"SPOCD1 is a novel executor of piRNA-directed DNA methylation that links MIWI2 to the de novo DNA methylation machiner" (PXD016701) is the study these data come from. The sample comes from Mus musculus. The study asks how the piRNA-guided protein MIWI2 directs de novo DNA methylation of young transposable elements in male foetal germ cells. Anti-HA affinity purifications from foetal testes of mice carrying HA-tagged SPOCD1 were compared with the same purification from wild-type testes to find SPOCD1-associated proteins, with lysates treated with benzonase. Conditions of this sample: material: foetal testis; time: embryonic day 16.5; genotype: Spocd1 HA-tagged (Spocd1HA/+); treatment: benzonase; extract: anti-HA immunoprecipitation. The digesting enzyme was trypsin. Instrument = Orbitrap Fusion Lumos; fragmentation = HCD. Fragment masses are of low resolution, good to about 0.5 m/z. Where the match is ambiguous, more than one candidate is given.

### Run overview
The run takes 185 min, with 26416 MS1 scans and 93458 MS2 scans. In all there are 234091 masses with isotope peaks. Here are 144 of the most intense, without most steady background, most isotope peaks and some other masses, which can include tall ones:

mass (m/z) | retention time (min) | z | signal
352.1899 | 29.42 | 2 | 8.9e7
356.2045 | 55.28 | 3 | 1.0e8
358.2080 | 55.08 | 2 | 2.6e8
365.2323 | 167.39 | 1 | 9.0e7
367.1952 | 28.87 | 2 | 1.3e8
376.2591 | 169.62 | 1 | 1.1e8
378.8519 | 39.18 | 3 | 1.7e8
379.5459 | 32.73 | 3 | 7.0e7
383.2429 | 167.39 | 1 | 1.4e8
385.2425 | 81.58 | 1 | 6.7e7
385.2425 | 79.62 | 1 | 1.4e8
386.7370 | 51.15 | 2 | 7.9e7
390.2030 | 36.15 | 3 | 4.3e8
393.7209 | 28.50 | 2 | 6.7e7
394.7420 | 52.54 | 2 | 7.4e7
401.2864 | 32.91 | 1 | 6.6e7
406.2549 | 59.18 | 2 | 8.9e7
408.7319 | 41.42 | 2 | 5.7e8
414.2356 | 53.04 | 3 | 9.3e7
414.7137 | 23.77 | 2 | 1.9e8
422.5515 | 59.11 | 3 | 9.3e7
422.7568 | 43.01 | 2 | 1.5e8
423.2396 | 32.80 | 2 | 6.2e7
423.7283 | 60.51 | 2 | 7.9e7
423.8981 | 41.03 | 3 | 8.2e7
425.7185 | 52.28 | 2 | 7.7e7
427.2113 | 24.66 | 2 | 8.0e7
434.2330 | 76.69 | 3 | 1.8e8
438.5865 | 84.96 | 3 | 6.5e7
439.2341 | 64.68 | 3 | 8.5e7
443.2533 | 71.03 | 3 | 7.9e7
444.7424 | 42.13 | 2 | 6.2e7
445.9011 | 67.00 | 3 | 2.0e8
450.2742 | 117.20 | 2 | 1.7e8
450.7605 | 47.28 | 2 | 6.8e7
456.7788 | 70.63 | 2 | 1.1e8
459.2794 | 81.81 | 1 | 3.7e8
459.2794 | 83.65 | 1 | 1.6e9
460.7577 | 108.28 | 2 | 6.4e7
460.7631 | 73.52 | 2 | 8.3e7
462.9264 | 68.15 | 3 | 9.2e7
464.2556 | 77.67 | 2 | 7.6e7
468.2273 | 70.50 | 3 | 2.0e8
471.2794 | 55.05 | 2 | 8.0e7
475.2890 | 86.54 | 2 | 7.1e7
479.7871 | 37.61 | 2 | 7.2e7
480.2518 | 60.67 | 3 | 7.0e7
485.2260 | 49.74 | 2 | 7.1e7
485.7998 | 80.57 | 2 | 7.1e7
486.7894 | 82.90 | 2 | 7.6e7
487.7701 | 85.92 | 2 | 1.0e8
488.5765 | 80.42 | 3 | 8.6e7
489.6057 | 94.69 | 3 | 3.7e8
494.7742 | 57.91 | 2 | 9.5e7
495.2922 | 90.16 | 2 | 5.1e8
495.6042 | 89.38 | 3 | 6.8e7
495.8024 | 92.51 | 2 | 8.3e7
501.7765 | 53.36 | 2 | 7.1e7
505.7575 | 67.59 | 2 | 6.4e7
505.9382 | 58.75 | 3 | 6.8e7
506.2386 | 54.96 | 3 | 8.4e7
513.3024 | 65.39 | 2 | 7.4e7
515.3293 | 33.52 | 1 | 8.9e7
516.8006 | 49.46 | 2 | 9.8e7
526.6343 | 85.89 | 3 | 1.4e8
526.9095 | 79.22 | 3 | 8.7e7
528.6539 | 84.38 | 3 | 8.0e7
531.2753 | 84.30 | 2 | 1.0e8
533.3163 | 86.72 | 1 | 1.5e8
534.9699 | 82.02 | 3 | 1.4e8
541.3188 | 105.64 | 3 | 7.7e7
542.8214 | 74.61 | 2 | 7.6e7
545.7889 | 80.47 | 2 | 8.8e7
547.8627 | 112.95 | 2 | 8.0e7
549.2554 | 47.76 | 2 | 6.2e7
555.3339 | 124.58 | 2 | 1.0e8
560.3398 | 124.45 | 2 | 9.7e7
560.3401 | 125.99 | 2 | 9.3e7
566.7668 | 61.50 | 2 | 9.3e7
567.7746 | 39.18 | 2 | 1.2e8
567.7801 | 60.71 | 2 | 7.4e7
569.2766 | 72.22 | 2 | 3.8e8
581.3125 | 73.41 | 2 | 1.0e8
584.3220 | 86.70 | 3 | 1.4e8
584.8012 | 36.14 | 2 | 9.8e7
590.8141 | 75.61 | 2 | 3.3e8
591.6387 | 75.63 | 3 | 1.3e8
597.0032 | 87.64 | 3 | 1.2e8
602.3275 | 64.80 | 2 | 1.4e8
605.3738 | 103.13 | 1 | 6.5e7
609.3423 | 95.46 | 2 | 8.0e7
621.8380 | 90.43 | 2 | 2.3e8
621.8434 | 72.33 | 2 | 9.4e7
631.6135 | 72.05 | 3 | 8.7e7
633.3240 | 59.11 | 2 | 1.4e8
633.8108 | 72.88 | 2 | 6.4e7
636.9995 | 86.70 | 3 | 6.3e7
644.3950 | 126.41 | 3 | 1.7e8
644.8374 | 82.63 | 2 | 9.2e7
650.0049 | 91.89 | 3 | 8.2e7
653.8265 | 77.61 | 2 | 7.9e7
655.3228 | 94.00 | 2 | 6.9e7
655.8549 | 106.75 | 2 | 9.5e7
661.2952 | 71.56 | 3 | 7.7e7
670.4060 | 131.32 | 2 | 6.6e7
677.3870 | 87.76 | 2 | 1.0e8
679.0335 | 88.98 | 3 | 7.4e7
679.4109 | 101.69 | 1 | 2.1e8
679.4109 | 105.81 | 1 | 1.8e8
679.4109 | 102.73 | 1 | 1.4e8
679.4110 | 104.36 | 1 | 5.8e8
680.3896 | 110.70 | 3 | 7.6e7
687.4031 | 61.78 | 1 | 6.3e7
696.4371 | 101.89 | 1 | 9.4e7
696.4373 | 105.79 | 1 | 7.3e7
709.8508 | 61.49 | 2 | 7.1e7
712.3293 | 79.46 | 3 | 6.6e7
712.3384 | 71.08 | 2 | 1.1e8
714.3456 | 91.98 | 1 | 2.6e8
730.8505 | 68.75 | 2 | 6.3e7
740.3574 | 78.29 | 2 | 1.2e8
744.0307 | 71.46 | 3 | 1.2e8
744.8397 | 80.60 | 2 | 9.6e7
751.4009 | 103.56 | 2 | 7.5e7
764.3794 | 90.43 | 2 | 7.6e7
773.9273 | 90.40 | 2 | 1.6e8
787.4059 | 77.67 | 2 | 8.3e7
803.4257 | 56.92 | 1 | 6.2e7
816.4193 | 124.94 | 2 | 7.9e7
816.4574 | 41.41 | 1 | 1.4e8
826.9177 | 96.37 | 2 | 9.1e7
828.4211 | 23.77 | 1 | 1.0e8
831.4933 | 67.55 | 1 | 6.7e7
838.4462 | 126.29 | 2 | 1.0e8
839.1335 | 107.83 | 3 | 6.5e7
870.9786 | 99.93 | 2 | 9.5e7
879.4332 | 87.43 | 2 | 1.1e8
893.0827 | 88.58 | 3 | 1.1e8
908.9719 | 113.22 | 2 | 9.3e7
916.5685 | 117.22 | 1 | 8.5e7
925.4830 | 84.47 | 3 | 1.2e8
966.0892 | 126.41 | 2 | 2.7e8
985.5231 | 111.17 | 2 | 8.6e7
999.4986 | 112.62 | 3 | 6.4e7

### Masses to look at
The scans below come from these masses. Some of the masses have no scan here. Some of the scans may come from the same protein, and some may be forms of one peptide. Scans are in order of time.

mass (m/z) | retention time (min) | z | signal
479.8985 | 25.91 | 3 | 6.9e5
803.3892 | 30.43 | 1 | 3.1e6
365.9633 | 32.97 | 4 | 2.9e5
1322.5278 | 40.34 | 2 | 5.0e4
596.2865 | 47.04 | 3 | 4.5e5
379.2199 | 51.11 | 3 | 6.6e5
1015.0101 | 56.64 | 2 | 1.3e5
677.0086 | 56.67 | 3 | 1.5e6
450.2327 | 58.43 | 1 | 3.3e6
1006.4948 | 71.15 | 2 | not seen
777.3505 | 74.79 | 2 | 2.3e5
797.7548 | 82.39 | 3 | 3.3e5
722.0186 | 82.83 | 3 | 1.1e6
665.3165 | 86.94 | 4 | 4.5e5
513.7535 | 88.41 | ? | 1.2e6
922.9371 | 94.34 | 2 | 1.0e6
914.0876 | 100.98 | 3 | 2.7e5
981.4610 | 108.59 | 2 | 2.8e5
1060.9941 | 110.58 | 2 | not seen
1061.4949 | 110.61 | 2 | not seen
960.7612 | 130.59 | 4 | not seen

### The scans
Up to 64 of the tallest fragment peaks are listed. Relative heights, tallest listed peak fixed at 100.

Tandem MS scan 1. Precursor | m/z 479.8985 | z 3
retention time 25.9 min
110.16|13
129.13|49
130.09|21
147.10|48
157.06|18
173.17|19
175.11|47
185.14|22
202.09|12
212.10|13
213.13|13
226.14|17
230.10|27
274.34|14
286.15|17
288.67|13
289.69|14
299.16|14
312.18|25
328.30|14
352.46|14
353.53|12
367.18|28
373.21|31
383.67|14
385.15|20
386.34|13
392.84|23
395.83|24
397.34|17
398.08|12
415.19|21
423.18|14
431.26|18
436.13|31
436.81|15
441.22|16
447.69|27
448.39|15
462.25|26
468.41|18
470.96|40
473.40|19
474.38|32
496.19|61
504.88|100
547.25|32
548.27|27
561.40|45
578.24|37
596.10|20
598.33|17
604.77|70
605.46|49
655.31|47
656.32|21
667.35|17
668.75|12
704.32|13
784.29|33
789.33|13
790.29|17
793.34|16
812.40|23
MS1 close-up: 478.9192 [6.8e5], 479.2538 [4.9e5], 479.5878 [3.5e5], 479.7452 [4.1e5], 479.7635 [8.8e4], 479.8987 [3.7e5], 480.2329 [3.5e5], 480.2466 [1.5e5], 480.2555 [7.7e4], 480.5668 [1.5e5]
Peak assignments: 504.88 -> y8^2, 604.77 -> y10^2, 175.11 -> y1, 561.40 -> y9^2, 578.24 -> y4, 230.10 -> b2, 447.69 -> y7^2, 312.18 -> y2, 157.06 -> y1-H2O or y2^2, 397.34 -> y6^2, 793.34 -> y6, 441.22 -> y3, 299.16 -> b3-H2O or y7^3, 423.18 -> y3-H2O, 212.10 -> b2-H2O, 110.16 -> imm H, 202.09 -> a2
ID: DNSINTSKHEHR (99%)

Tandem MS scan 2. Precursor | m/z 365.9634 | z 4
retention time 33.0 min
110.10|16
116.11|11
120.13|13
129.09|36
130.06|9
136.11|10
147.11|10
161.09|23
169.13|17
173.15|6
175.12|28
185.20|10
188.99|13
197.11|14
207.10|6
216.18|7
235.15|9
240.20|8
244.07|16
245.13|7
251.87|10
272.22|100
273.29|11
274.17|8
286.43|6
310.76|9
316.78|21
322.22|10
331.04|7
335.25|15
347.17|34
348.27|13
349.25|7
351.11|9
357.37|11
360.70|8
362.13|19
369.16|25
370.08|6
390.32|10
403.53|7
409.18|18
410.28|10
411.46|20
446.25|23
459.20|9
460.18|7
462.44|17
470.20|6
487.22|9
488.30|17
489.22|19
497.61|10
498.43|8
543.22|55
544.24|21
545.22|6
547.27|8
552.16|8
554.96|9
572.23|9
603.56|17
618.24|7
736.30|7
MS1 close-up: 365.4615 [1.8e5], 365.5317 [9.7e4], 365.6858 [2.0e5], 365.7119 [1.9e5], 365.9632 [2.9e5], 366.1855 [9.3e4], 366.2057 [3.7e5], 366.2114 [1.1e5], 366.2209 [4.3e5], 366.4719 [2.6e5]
Peak assignments: 272.22 -> y5^2, 543.22 -> y5, 175.12 -> y1, 409.18 -> b7^2, 120.13 -> imm F, 459.20 -> y8^2 or a4, 487.22 -> b4
ID: ILFIGC[Carbamidomethyl]ITAPTVR (90%)

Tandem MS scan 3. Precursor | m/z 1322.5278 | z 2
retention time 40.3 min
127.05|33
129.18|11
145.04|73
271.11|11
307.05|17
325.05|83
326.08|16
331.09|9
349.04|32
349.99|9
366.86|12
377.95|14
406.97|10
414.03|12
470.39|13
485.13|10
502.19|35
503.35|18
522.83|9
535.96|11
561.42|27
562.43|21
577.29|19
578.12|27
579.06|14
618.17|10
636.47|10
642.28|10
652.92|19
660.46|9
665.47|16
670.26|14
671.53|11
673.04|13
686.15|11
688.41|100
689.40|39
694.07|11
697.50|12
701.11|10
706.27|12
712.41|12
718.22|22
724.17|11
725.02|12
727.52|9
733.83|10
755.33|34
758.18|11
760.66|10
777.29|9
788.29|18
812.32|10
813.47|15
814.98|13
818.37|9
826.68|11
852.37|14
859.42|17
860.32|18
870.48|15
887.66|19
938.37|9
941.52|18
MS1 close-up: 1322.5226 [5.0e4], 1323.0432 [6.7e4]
Peak assignments: nothing assigned
ID: unidentified

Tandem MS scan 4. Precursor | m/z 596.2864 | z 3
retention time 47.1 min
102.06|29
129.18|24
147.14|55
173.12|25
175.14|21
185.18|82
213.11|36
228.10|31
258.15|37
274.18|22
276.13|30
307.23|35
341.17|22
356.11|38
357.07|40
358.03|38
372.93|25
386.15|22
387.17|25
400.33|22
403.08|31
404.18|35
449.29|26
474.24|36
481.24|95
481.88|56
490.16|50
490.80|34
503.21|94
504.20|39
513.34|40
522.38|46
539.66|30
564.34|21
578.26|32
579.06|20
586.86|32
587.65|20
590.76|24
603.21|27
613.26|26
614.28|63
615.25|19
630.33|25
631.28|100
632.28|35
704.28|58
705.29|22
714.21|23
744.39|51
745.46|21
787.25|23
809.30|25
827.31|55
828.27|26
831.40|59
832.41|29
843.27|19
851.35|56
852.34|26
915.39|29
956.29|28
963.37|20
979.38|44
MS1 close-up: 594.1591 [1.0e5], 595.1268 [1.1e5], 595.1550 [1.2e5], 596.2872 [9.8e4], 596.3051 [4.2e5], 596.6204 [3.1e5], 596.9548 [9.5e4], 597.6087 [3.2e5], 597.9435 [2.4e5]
Peak assignments: 631.28 -> y5, 481.24 -> y8^2, 503.21 -> y4, 831.40 -> y7, 147.14 -> y1, 827.31 -> b8, 744.39 -> y6, 522.38 -> b10^2, 504.20 -> y4 13C, 404.18 -> y3, 276.13 -> y2, 832.41 -> y7 13C, 956.29 -> b9, 613.26 -> y5-H2O, 828.27 -> b8 13C, 809.30 -> b8-H2O, 372.93 -> y6^2, 387.17 -> y3-NH3, 386.15 -> y3-H2O, 745.46 -> y6 13C
ID: LESHGSSEESLQVQEK (99%)

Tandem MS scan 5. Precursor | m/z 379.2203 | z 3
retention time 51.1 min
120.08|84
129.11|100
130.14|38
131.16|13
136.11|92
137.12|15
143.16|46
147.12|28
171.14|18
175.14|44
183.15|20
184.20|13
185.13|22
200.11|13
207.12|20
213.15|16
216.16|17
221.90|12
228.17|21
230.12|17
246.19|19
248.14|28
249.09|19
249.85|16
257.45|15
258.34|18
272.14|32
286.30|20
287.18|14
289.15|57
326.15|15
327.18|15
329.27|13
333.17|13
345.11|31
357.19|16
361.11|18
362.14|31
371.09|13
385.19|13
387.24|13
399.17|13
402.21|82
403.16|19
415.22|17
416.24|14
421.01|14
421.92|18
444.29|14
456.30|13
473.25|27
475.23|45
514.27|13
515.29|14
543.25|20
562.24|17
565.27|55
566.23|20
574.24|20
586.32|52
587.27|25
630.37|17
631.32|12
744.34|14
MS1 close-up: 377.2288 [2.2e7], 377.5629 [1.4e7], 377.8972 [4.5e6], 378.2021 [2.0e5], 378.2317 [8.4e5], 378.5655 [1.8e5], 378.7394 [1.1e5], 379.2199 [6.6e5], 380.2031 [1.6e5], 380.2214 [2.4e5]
Peak assignments: 129.11 -> y1-H2O, 120.08 -> imm F, 475.23 -> y4, 362.14 -> y3, 248.14 -> y2, 147.12 -> y1, 574.24 -> y5, 361.11 -> y6^2, 230.12 -> b2, 415.22 -> b4, 562.24 -> b5
ID: KTQGFVLNTK (99%)

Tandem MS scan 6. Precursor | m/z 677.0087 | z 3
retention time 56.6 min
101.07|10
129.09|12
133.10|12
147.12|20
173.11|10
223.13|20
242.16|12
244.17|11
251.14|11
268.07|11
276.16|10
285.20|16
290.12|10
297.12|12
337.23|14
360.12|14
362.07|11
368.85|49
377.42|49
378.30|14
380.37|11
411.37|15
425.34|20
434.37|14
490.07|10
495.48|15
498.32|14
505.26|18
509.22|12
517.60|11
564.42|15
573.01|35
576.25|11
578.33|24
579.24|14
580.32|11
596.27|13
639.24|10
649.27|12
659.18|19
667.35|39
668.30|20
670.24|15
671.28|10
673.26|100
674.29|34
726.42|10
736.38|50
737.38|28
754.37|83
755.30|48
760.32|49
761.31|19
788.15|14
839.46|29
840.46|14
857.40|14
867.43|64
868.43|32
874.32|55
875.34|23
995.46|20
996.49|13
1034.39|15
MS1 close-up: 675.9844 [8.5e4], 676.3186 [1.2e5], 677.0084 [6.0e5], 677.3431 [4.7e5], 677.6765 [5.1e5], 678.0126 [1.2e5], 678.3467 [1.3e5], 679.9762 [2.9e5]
Peak assignments: 673.26 -> y6, 754.37 -> b7, 867.43 -> b8, 874.32 -> y8, 736.38 -> b7-H2O, 760.32 -> y7, 755.30 -> b7 13C, 667.35 -> b6, 674.29 -> y6 13C, 868.43 -> b8 13C, 839.46 -> a8, 578.33 -> b5-H2O or b10^2, 875.34 -> y8 13C, 995.46 -> b9, 147.12 -> y1, 668.30 -> b6 13C, 761.31 -> y7 13C, 505.26 -> y4, 285.20 -> b2, 1034.39 -> y9, 337.23 -> y6^2, 360.12 -> y3-NH3, 434.37 -> b8^2, 498.32 -> b9^2, 857.40 -> y8-NH3, 596.27 -> b5, 996.49 -> b9 13C, 129.09 -> y1-H2O, 268.07 -> b2-NH3, 576.25 -> y5, 517.60 -> y9^2, 276.16 -> y2, 101.07 -> a1, 726.42 -> a7
ID: QRPLTASLQC[Carbamidomethyl]NSPAQTEK (99%)

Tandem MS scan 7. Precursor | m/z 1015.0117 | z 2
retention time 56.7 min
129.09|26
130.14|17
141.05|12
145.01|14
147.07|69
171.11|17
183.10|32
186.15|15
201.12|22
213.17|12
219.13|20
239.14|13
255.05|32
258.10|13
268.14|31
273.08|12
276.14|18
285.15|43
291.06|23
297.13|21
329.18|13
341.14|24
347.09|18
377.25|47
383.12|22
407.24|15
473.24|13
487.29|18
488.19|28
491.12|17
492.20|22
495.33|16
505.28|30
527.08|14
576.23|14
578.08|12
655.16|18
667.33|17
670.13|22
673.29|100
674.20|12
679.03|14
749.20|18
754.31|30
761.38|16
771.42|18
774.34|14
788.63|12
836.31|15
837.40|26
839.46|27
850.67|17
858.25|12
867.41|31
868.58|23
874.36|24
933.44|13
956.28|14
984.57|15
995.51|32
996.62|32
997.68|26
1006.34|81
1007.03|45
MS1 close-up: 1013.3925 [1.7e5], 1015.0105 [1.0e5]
Same neutral mass as scan 6, in a different charge state and at about the same time. The peaks in common include that scan's b8, b9, y1, y2, y4, y5, y6 and y8.
Peak assignments: 673.29 -> y6, 1006.34 -> precursor-H2O^2, 147.07 -> y1, 377.25 -> y3, 285.15 -> b2, 995.51 -> b9, 268.14 -> b2-NH3, 867.41 -> b8, 754.31 -> b7, 505.28 -> y4, 488.19 -> y4-NH3, 839.46 -> a8, 129.09 -> y1-H2O, 874.36 -> y8, 276.14 -> y2, 667.33 -> b6, 495.33 -> b4, 576.23 -> y5, 258.10 -> y2-H2O, 674.20 -> y6 13C
ID: QRPLTASLQC[Carbamidomethyl]NSPAQTEK (99%)

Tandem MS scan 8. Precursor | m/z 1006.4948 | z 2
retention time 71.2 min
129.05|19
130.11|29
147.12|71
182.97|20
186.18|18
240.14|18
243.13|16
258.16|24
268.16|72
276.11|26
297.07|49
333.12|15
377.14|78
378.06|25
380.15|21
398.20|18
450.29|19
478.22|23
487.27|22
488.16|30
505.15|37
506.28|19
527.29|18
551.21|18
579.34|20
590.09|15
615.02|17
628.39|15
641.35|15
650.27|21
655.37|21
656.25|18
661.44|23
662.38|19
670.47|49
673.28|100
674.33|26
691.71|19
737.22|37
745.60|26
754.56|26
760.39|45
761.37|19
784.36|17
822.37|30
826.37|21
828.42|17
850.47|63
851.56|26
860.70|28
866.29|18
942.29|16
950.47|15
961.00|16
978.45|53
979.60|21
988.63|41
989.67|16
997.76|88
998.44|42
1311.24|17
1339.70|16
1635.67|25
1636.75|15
Compared with scan 6, the neutral mass is about 17.03 Da lighter. The peaks in common include scan 6's y1, y2, y4, y6 and y7. Shifted by that mass: scan 6's b2 to 268.16, b5 to 579.34, b6 to 650.27, b7 to 737.22, b8 to 850.47.
Peak assignments: 673.28 -> y6, 997.76 -> precursor-H2O^2, 377.14 -> y3, 268.16 -> b2, 147.12 -> y1, 850.47 -> b8, 978.45 -> b9, 670.47 -> b12^2, 760.39 -> y7, 998.44 -> precursor-NH3^2, 737.22 -> b7, 505.15 -> y4, 822.37 -> a8, 488.16 -> y4-NH3, 130.11 -> y1-NH3, 754.56 -> b14^2, 851.56 -> b8 13C, 276.11 -> y2, 674.33 -> y6 13C, 378.06 -> y3 13C, 1635.67 -> b15, 258.16 -> y2-H2O, 478.22 -> b4, 487.27 -> y4-H2O, 650.27 -> b6, 655.37 -> y6-H2O, 979.60 -> b9 13C, 579.34 -> b5, 450.29 -> a4, 129.05 -> y1-H2O, 761.37 -> y7 13C, 240.14 -> a2, 551.21 -> a5, 1339.70 -> b12, 1636.75 -> b15 13C
ID: [Gln->pyro-Glu]-QRPLTASLQC[Carbamidomethyl]NSPAQTEK (99%)

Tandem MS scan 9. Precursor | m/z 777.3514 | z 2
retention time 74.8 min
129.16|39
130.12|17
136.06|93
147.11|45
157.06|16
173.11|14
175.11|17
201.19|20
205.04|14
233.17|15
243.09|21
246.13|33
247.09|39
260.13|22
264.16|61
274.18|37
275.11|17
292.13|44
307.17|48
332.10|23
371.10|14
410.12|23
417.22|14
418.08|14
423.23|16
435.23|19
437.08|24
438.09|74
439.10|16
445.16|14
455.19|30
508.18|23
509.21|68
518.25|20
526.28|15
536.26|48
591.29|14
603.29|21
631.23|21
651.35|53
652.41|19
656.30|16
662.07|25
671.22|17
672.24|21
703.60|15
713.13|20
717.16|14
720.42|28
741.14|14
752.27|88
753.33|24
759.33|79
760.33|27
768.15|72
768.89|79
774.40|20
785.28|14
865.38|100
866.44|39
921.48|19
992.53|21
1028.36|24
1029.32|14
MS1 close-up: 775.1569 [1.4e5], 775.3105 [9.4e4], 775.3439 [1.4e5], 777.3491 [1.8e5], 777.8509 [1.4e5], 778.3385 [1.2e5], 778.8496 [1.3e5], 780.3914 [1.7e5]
Peak assignments: 865.38 -> y7, 136.06 -> imm Y, 752.27 -> y6, 438.09 -> b3-NH3, 768.15 -> precursor-H2O^2, 509.21 -> b4-NH3, 264.16 -> a2, 651.35 -> y5, 536.26 -> y4, 307.17 -> y2, 147.11 -> y1, 292.13 -> b2, 866.44 -> y7 13C, 129.16 -> y1-H2O, 274.18 -> b2-H2O, 455.19 -> b3, 753.33 -> y6 13C, 1028.36 -> y8, 437.08 -> b3-H2O, 508.18 -> b4-H2O, 672.24 -> b5-NH3, 774.40 -> a6, 518.25 -> y4-H2O, 652.41 -> y5 13C, 435.23 -> y3, 671.22 -> b5-H2O, 439.10 -> b3-NH3 13C, 526.28 -> b4, 417.22 -> y3-H2O, 785.28 -> b6-NH3, 1029.32 -> y8 13C
ID: QYYAYLTDTQC[Carbamidomethyl]K (99%)

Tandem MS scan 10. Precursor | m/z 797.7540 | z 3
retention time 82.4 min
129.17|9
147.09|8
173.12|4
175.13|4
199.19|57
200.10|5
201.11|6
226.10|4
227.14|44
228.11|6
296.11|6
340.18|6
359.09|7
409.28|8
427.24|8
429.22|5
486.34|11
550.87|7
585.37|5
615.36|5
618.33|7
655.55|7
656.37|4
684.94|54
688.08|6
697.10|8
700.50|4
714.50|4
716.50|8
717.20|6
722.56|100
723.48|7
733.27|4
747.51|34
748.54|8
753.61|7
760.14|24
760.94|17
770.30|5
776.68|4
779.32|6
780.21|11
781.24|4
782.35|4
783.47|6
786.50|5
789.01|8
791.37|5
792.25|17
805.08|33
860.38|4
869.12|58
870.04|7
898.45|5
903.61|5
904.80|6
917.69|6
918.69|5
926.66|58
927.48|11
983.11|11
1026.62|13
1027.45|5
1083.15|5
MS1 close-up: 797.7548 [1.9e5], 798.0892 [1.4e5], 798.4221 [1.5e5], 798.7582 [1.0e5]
Peak assignments: 722.56 -> y19^3, 926.66 -> y16^2, 869.12 -> y15^2, 199.19 -> a2, 684.94 -> y18^3, 227.14 -> b2, 747.51 -> y13^2, 805.08 -> y14^2, 760.14 -> y20^3, 1026.62 -> y18^2, 486.34 -> y9^2, 983.11 -> y17^2, 697.10 -> y12^2, 409.28 -> b4-H2O, 427.24 -> b4, 550.87 -> y10^2, 359.09 -> y3, 340.18 -> b3, 783.47 -> b7, 615.36 -> y11^2, 898.45 -> b8, 1083.15 -> y19^2, 700.50 -> y6, 175.13 -> y1
ID: LILSLDKDTYEETGLQGRPSR (99%)

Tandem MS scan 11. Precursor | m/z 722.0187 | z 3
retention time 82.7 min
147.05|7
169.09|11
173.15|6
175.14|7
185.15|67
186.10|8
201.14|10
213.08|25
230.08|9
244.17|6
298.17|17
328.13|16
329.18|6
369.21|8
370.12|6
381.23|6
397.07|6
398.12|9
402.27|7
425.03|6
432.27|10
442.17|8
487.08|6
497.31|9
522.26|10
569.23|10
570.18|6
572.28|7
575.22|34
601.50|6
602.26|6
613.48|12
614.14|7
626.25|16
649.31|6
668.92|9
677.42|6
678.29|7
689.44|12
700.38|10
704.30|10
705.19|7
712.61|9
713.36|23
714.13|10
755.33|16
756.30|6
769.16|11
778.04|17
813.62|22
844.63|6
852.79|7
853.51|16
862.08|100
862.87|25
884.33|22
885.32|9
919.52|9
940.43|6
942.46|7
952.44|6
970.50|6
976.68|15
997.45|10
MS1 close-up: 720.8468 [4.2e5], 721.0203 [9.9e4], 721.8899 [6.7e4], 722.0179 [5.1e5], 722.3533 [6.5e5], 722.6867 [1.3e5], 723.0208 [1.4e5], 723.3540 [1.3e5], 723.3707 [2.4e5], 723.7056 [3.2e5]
Peak assignments: 862.08 -> y16^2, 185.15 -> a2, 575.22 -> y16^3 or b12-H2O^2, 213.08 -> b2, 713.36 -> y13^2, 813.62 -> y15^2, 884.33 -> y7, 778.04 -> y14^2, 755.33 -> y6, 328.13 -> b3, 626.25 -> y5, 976.68 -> y18^2, 569.23 -> y4, 522.26 -> b5-NH3, 997.45 -> y8, 432.27 -> y3, 704.30 -> y13-H2O^2, 668.92 -> y12-H2O^2, 885.32 -> y7 13C, 442.17 -> b4, 175.14 -> y1, 678.29 -> y12^2, 756.30 -> y6 13C
ID: VIDNPAEAQSAALEEGHAWR (99%)

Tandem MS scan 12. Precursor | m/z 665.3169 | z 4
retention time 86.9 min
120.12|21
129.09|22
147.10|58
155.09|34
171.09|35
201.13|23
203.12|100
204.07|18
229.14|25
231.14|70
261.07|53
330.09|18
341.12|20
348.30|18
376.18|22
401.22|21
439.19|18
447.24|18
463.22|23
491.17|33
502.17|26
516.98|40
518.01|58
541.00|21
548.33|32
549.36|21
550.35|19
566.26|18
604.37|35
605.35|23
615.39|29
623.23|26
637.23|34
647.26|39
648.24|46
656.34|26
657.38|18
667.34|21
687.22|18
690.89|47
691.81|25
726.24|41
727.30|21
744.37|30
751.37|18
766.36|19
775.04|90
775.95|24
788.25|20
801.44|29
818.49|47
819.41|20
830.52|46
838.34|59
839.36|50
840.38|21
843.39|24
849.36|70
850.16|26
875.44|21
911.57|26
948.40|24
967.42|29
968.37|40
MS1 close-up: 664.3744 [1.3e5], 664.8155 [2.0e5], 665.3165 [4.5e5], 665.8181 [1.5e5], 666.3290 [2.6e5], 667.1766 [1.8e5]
Peak assignments: 775.04 -> y14^2, 849.36 -> y24^3, 838.34 -> b24^3, 147.10 -> y1, 261.07 -> y2, 818.49 -> y15^2, 690.89 -> y12^2, 726.24 -> y13^2 or b15^2, 516.98 -> y14^3, 968.37 -> y18^2, 604.37 -> b12^2, 171.09 -> b2, 548.33 -> y9^2, 911.57 -> y17^2, 948.40 -> y8, 463.22 -> y4, 129.09 -> y1-H2O, 376.18 -> y3, 120.12 -> imm F, 788.25 -> y7, 687.22 -> y6
ID: LGSSIEHISVSPAGDLFC[Carbamidomethyl]TSHSDNK (99%)

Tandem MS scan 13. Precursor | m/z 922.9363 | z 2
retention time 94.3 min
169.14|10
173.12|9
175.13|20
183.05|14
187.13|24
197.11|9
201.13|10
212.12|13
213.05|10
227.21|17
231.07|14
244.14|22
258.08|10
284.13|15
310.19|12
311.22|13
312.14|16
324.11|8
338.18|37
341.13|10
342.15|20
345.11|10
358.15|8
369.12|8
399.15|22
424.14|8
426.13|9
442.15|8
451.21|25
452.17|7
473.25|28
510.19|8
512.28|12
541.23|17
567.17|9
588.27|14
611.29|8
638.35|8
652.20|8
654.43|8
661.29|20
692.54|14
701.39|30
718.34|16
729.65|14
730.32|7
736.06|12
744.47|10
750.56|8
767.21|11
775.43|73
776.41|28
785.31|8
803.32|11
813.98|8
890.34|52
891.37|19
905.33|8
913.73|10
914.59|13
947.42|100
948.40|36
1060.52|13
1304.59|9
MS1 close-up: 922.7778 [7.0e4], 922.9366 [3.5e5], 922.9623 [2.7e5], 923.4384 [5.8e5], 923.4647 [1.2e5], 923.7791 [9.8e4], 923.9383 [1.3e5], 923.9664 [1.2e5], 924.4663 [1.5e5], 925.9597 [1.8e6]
Peak assignments: 947.42 -> y9, 775.43 -> y7, 890.34 -> y8, 338.18 -> y2, 948.40 -> y9 13C, 701.39 -> y6-NH3 or y13^2, 776.41 -> y7 13C, 451.21 -> y3, 175.13 -> y1, 661.29 -> y5, 891.37 -> y8 13C, 541.23 -> b6, 718.34 -> y6, 588.27 -> y11^2, 183.05 -> b2-H2O, 1060.52 -> y10, 767.21 -> b8-H2O, 913.73 -> precursor-H2O^2, 258.08 -> b3, 201.13 -> b2, 426.13 -> b5-H2O, 1304.59 -> y12, 173.12 -> a2, 785.31 -> b8, 369.12 -> b4-H2O, 652.20 -> b7-H2O, 452.17 -> y3 13C, 730.32 -> y14^2
ID: EAGEGPEDLGDGGPLLYR (99%)

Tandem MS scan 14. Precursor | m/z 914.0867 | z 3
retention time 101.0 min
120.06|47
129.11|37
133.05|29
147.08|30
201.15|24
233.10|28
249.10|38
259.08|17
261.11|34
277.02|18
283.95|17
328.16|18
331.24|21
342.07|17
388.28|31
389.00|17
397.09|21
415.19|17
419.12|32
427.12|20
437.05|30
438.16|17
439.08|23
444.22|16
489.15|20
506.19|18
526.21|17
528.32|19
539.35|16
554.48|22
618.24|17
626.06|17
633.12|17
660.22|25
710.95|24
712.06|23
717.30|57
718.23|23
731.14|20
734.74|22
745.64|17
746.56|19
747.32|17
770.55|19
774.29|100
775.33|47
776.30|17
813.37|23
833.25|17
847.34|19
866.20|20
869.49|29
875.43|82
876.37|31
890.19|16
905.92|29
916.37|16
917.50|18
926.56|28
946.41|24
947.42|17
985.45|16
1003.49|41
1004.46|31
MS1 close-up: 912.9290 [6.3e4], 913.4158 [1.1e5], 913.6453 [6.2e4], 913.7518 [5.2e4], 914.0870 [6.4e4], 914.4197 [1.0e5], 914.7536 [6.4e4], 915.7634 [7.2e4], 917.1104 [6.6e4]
Peak assignments: 774.29 -> y10, 875.43 -> y11, 717.30 -> y9, 120.06 -> imm F, 775.33 -> y10 13C, 1003.49 -> y13, 249.10 -> a2, 129.11 -> y1-H2O, 419.12 -> b3-H2O, 388.28 -> y4, 876.37 -> y11 13C, 1004.46 -> y13 13C, 147.08 -> y1, 437.05 -> b3, 869.49 -> b16^2, 660.22 -> y8, 946.41 -> y12, 718.23 -> y9 13C, 331.24 -> y3, 489.15 -> y5, 277.02 -> b2, 259.08 -> b2-H2O, 947.42 -> y12 13C, 985.45 -> y13-H2O
ID: EFC[Carbamidomethyl]SPEDFEKVAAGVAGATGGGGGTGPSK (90%)

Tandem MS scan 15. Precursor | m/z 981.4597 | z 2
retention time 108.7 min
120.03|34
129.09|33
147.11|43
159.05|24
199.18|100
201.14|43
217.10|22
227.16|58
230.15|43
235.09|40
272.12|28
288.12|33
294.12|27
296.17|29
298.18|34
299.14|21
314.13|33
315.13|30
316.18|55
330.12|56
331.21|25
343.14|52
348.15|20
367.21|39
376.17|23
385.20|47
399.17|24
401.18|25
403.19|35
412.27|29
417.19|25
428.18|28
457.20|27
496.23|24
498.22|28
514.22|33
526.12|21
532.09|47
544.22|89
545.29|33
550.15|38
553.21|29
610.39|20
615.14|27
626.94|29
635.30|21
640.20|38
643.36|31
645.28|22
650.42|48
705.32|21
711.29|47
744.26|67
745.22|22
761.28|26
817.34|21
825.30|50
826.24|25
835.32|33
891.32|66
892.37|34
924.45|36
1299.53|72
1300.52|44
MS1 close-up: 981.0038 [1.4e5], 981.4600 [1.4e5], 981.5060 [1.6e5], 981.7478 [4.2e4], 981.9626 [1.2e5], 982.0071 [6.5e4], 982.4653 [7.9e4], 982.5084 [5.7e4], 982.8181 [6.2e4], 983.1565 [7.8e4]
Peak assignments: 1299.53 -> y12, 330.12 -> b3-H2O, 825.30 -> y8, 650.42 -> y12^2, 711.29 -> y7, 1300.52 -> y12 13C, 147.11 -> y1, 235.09 -> b2, 550.15 -> b5, 640.20 -> y6, 924.45 -> y9, 129.09 -> y1-H2O, 553.21 -> y5, 826.24 -> y8 13C, 417.19 -> b4-H2O, 496.23 -> y4, 217.10 -> b2-H2O, 645.28 -> b6-H2O, 635.30 -> a6, 348.15 -> b3
ID: FSLSDLPYDVNASGGYEK (99%)

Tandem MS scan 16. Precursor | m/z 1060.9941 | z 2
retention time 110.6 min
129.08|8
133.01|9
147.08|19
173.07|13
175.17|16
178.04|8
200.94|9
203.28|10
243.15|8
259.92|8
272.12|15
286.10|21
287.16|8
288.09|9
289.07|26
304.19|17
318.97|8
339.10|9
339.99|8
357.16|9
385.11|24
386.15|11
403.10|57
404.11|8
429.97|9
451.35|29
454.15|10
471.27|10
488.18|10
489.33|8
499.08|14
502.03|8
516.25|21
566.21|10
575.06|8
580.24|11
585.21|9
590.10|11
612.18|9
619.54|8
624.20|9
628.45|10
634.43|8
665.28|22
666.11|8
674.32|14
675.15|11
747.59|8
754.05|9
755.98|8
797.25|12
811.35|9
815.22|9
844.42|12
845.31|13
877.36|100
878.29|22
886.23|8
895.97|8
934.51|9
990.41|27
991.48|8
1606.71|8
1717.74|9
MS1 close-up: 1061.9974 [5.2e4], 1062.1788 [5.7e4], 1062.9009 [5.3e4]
Peak assignments: 877.36 -> y7, 403.10 -> b3, 451.35 -> y3, 990.41 -> y8, 289.07 -> b2, 385.11 -> b3-H2O, 665.28 -> y5, 878.29 -> y7 13C, 516.25 -> b4, 175.17 -> y1, 272.12 -> b2-NH3, 674.32 -> y11^2, 499.08 -> b4-NH3, 488.18 -> a4, 566.21 -> y4, 288.09 -> y2, 133.01 -> a1, 666.11 -> y5 13C, 886.23 -> b7-NH3, 991.48 -> y8 13C, 404.11 -> b3 13C
ID: C[Carbamidomethyl]QNIEEEVELPDVDYLR (99%)

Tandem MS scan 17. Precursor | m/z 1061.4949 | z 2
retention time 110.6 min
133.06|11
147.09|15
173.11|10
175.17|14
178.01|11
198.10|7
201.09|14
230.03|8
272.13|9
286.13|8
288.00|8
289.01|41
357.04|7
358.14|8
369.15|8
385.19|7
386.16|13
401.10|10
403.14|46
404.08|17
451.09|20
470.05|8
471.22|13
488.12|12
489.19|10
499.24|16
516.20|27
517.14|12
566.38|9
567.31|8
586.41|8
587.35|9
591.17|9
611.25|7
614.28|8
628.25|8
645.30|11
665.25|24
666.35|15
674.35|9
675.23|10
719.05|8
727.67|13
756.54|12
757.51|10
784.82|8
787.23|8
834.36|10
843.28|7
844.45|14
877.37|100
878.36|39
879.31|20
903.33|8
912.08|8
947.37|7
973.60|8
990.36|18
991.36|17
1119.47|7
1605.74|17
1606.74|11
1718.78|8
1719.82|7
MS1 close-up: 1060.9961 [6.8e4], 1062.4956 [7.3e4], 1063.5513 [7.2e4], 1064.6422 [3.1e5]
Peak assignments: 877.37 -> y7, 403.14 -> b3, 289.01 -> b2, 878.36 -> y7 13C, 516.20 -> b4, 665.25 -> y5, 451.09 -> y3, 990.36 -> y8, 404.08 -> b3 13C, 1605.74 -> y13, 499.24 -> b4-NH3, 175.17 -> y1, 386.16 -> b3-NH3, 517.14 -> b4 13C, 488.12 -> a4, 1606.74 -> y13 13C, 133.06 -> a1, 645.30 -> b5, 674.35 -> y11^2, 272.13 -> b2-NH3, 566.38 -> y4, 1718.78 -> y14, 628.25 -> b5-NH3, 288.00 -> y2, 903.33 -> b7, 1719.82 -> y14 13C, 385.19 -> b3-H2O, 1119.47 -> y9
ID: C[Carbamidomethyl]QNIEEEVELPDVDYLR via the M+1 peak (99%)

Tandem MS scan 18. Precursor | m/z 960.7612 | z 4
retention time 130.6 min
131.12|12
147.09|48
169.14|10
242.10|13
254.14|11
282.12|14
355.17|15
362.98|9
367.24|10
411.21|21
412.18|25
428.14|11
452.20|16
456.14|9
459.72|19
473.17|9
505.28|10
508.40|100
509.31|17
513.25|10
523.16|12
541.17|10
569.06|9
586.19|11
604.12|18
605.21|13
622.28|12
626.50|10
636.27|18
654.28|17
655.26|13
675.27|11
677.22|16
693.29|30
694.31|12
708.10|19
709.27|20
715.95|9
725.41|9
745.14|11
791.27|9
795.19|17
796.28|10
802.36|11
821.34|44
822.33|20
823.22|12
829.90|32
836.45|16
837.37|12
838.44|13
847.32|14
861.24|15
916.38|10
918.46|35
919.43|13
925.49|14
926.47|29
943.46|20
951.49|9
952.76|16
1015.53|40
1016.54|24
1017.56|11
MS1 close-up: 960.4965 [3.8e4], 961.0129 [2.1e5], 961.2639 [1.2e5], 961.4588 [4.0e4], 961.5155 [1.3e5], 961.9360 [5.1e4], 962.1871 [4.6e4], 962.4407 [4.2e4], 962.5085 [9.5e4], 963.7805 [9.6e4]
Peak assignments: 508.40 -> y10^2, 147.09 -> y1, 821.34 -> y8, 1015.53 -> y10, 918.46 -> y9, 412.18 -> y4, 1016.54 -> y10 13C, 411.21 -> y8^2, 822.33 -> y8 13C, 459.72 -> y9^2, 654.28 -> b7, 452.20 -> b5-H2O, 355.17 -> b4-H2O, 242.10 -> b3-H2O, 919.43 -> y9 13C, 513.25 -> a6, 541.17 -> b6
ID: TASLPAIPNPFPELTGAAPGSPPSVAPSSLPPPPSQPPAK (60%)

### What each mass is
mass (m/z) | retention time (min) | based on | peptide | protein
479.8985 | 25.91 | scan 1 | DNSINTSKHEHR | Vcan
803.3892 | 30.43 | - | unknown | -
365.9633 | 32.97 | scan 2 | ILFIGC[Carbamidomethyl]ITAPTVR | Ptdss1
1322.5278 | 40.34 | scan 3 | unknown | -
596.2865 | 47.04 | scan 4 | LESHGSSEESLQVQEK | Vcan
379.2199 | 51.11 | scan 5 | KTQGFVLNTK | Wdr75
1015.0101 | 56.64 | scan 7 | QRPLTASLQC[Carbamidomethyl]NSPAQTEK | Cggbp1
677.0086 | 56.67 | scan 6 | QRPLTASLQC[Carbamidomethyl]NSPAQTEK | Cggbp1
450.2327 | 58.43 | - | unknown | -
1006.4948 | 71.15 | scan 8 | [Gln->pyro-Glu]-QRPLTASLQC[Carbamidomethyl]NSPAQTEK | Cggbp1
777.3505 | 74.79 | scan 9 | QYYAYLTDTQC[Carbamidomethyl]K | Ptdss1
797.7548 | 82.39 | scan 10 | LILSLDKDTYEETGLQGRPSR | Rpp40
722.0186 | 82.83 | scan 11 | VIDNPAEAQSAALEEGHAWR | Grb10
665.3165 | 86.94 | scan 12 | LGSSIEHISVSPAGDLFC[Carbamidomethyl]TSHSDNK | Wdr75
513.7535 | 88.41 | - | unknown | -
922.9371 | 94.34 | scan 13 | EAGEGPEDLGDGGPLLYR | Ikzf4
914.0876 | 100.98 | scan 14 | EFC[Carbamidomethyl]SPEDFEKVAAGVAGATGGGGGTGPSK | Cbx6
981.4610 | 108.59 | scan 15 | FSLSDLPYDVNASGGYEK | Ikzf4
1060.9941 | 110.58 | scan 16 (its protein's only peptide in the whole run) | C[Carbamidomethyl]QNIEEEVELPDVDYLR | Znf451 (rests on one peptide)
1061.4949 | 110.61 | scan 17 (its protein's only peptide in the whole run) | C[Carbamidomethyl]QNIEEEVELPDVDYLR via the M+1 peak | Znf451 (rests on one peptide)
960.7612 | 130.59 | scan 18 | TASLPAIPNPFPELTGAAPGSPPSVAPSSLPPPPSQPPAK (uncertain) | Grb10, if the peptide is right

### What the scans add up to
- Scans 1 and 4: 2 peptides of Versican core protein (Vcan, Q62059). These scans cover residues 2580-2595 and 3337-3348 of its 3357 residues.
- Scans 2 and 9: 2 peptides of Phosphatidylserine synthase 1 (Ptdss1, Q99LH2). These scans cover residues 324-348 of its 473 residues.
- Scans 5 and 12: 2 peptides of WD repeat-containing protein 75 (Wdr75, Q3U821). These scans cover residues 288-312 and 426-435 of its 830 residues.
- Scans 13 and 15: 2 peptides of Zinc finger protein Eos (Ikzf4, Q8C208). These scans cover residues 339-356 and 421-438 of its 586 residues.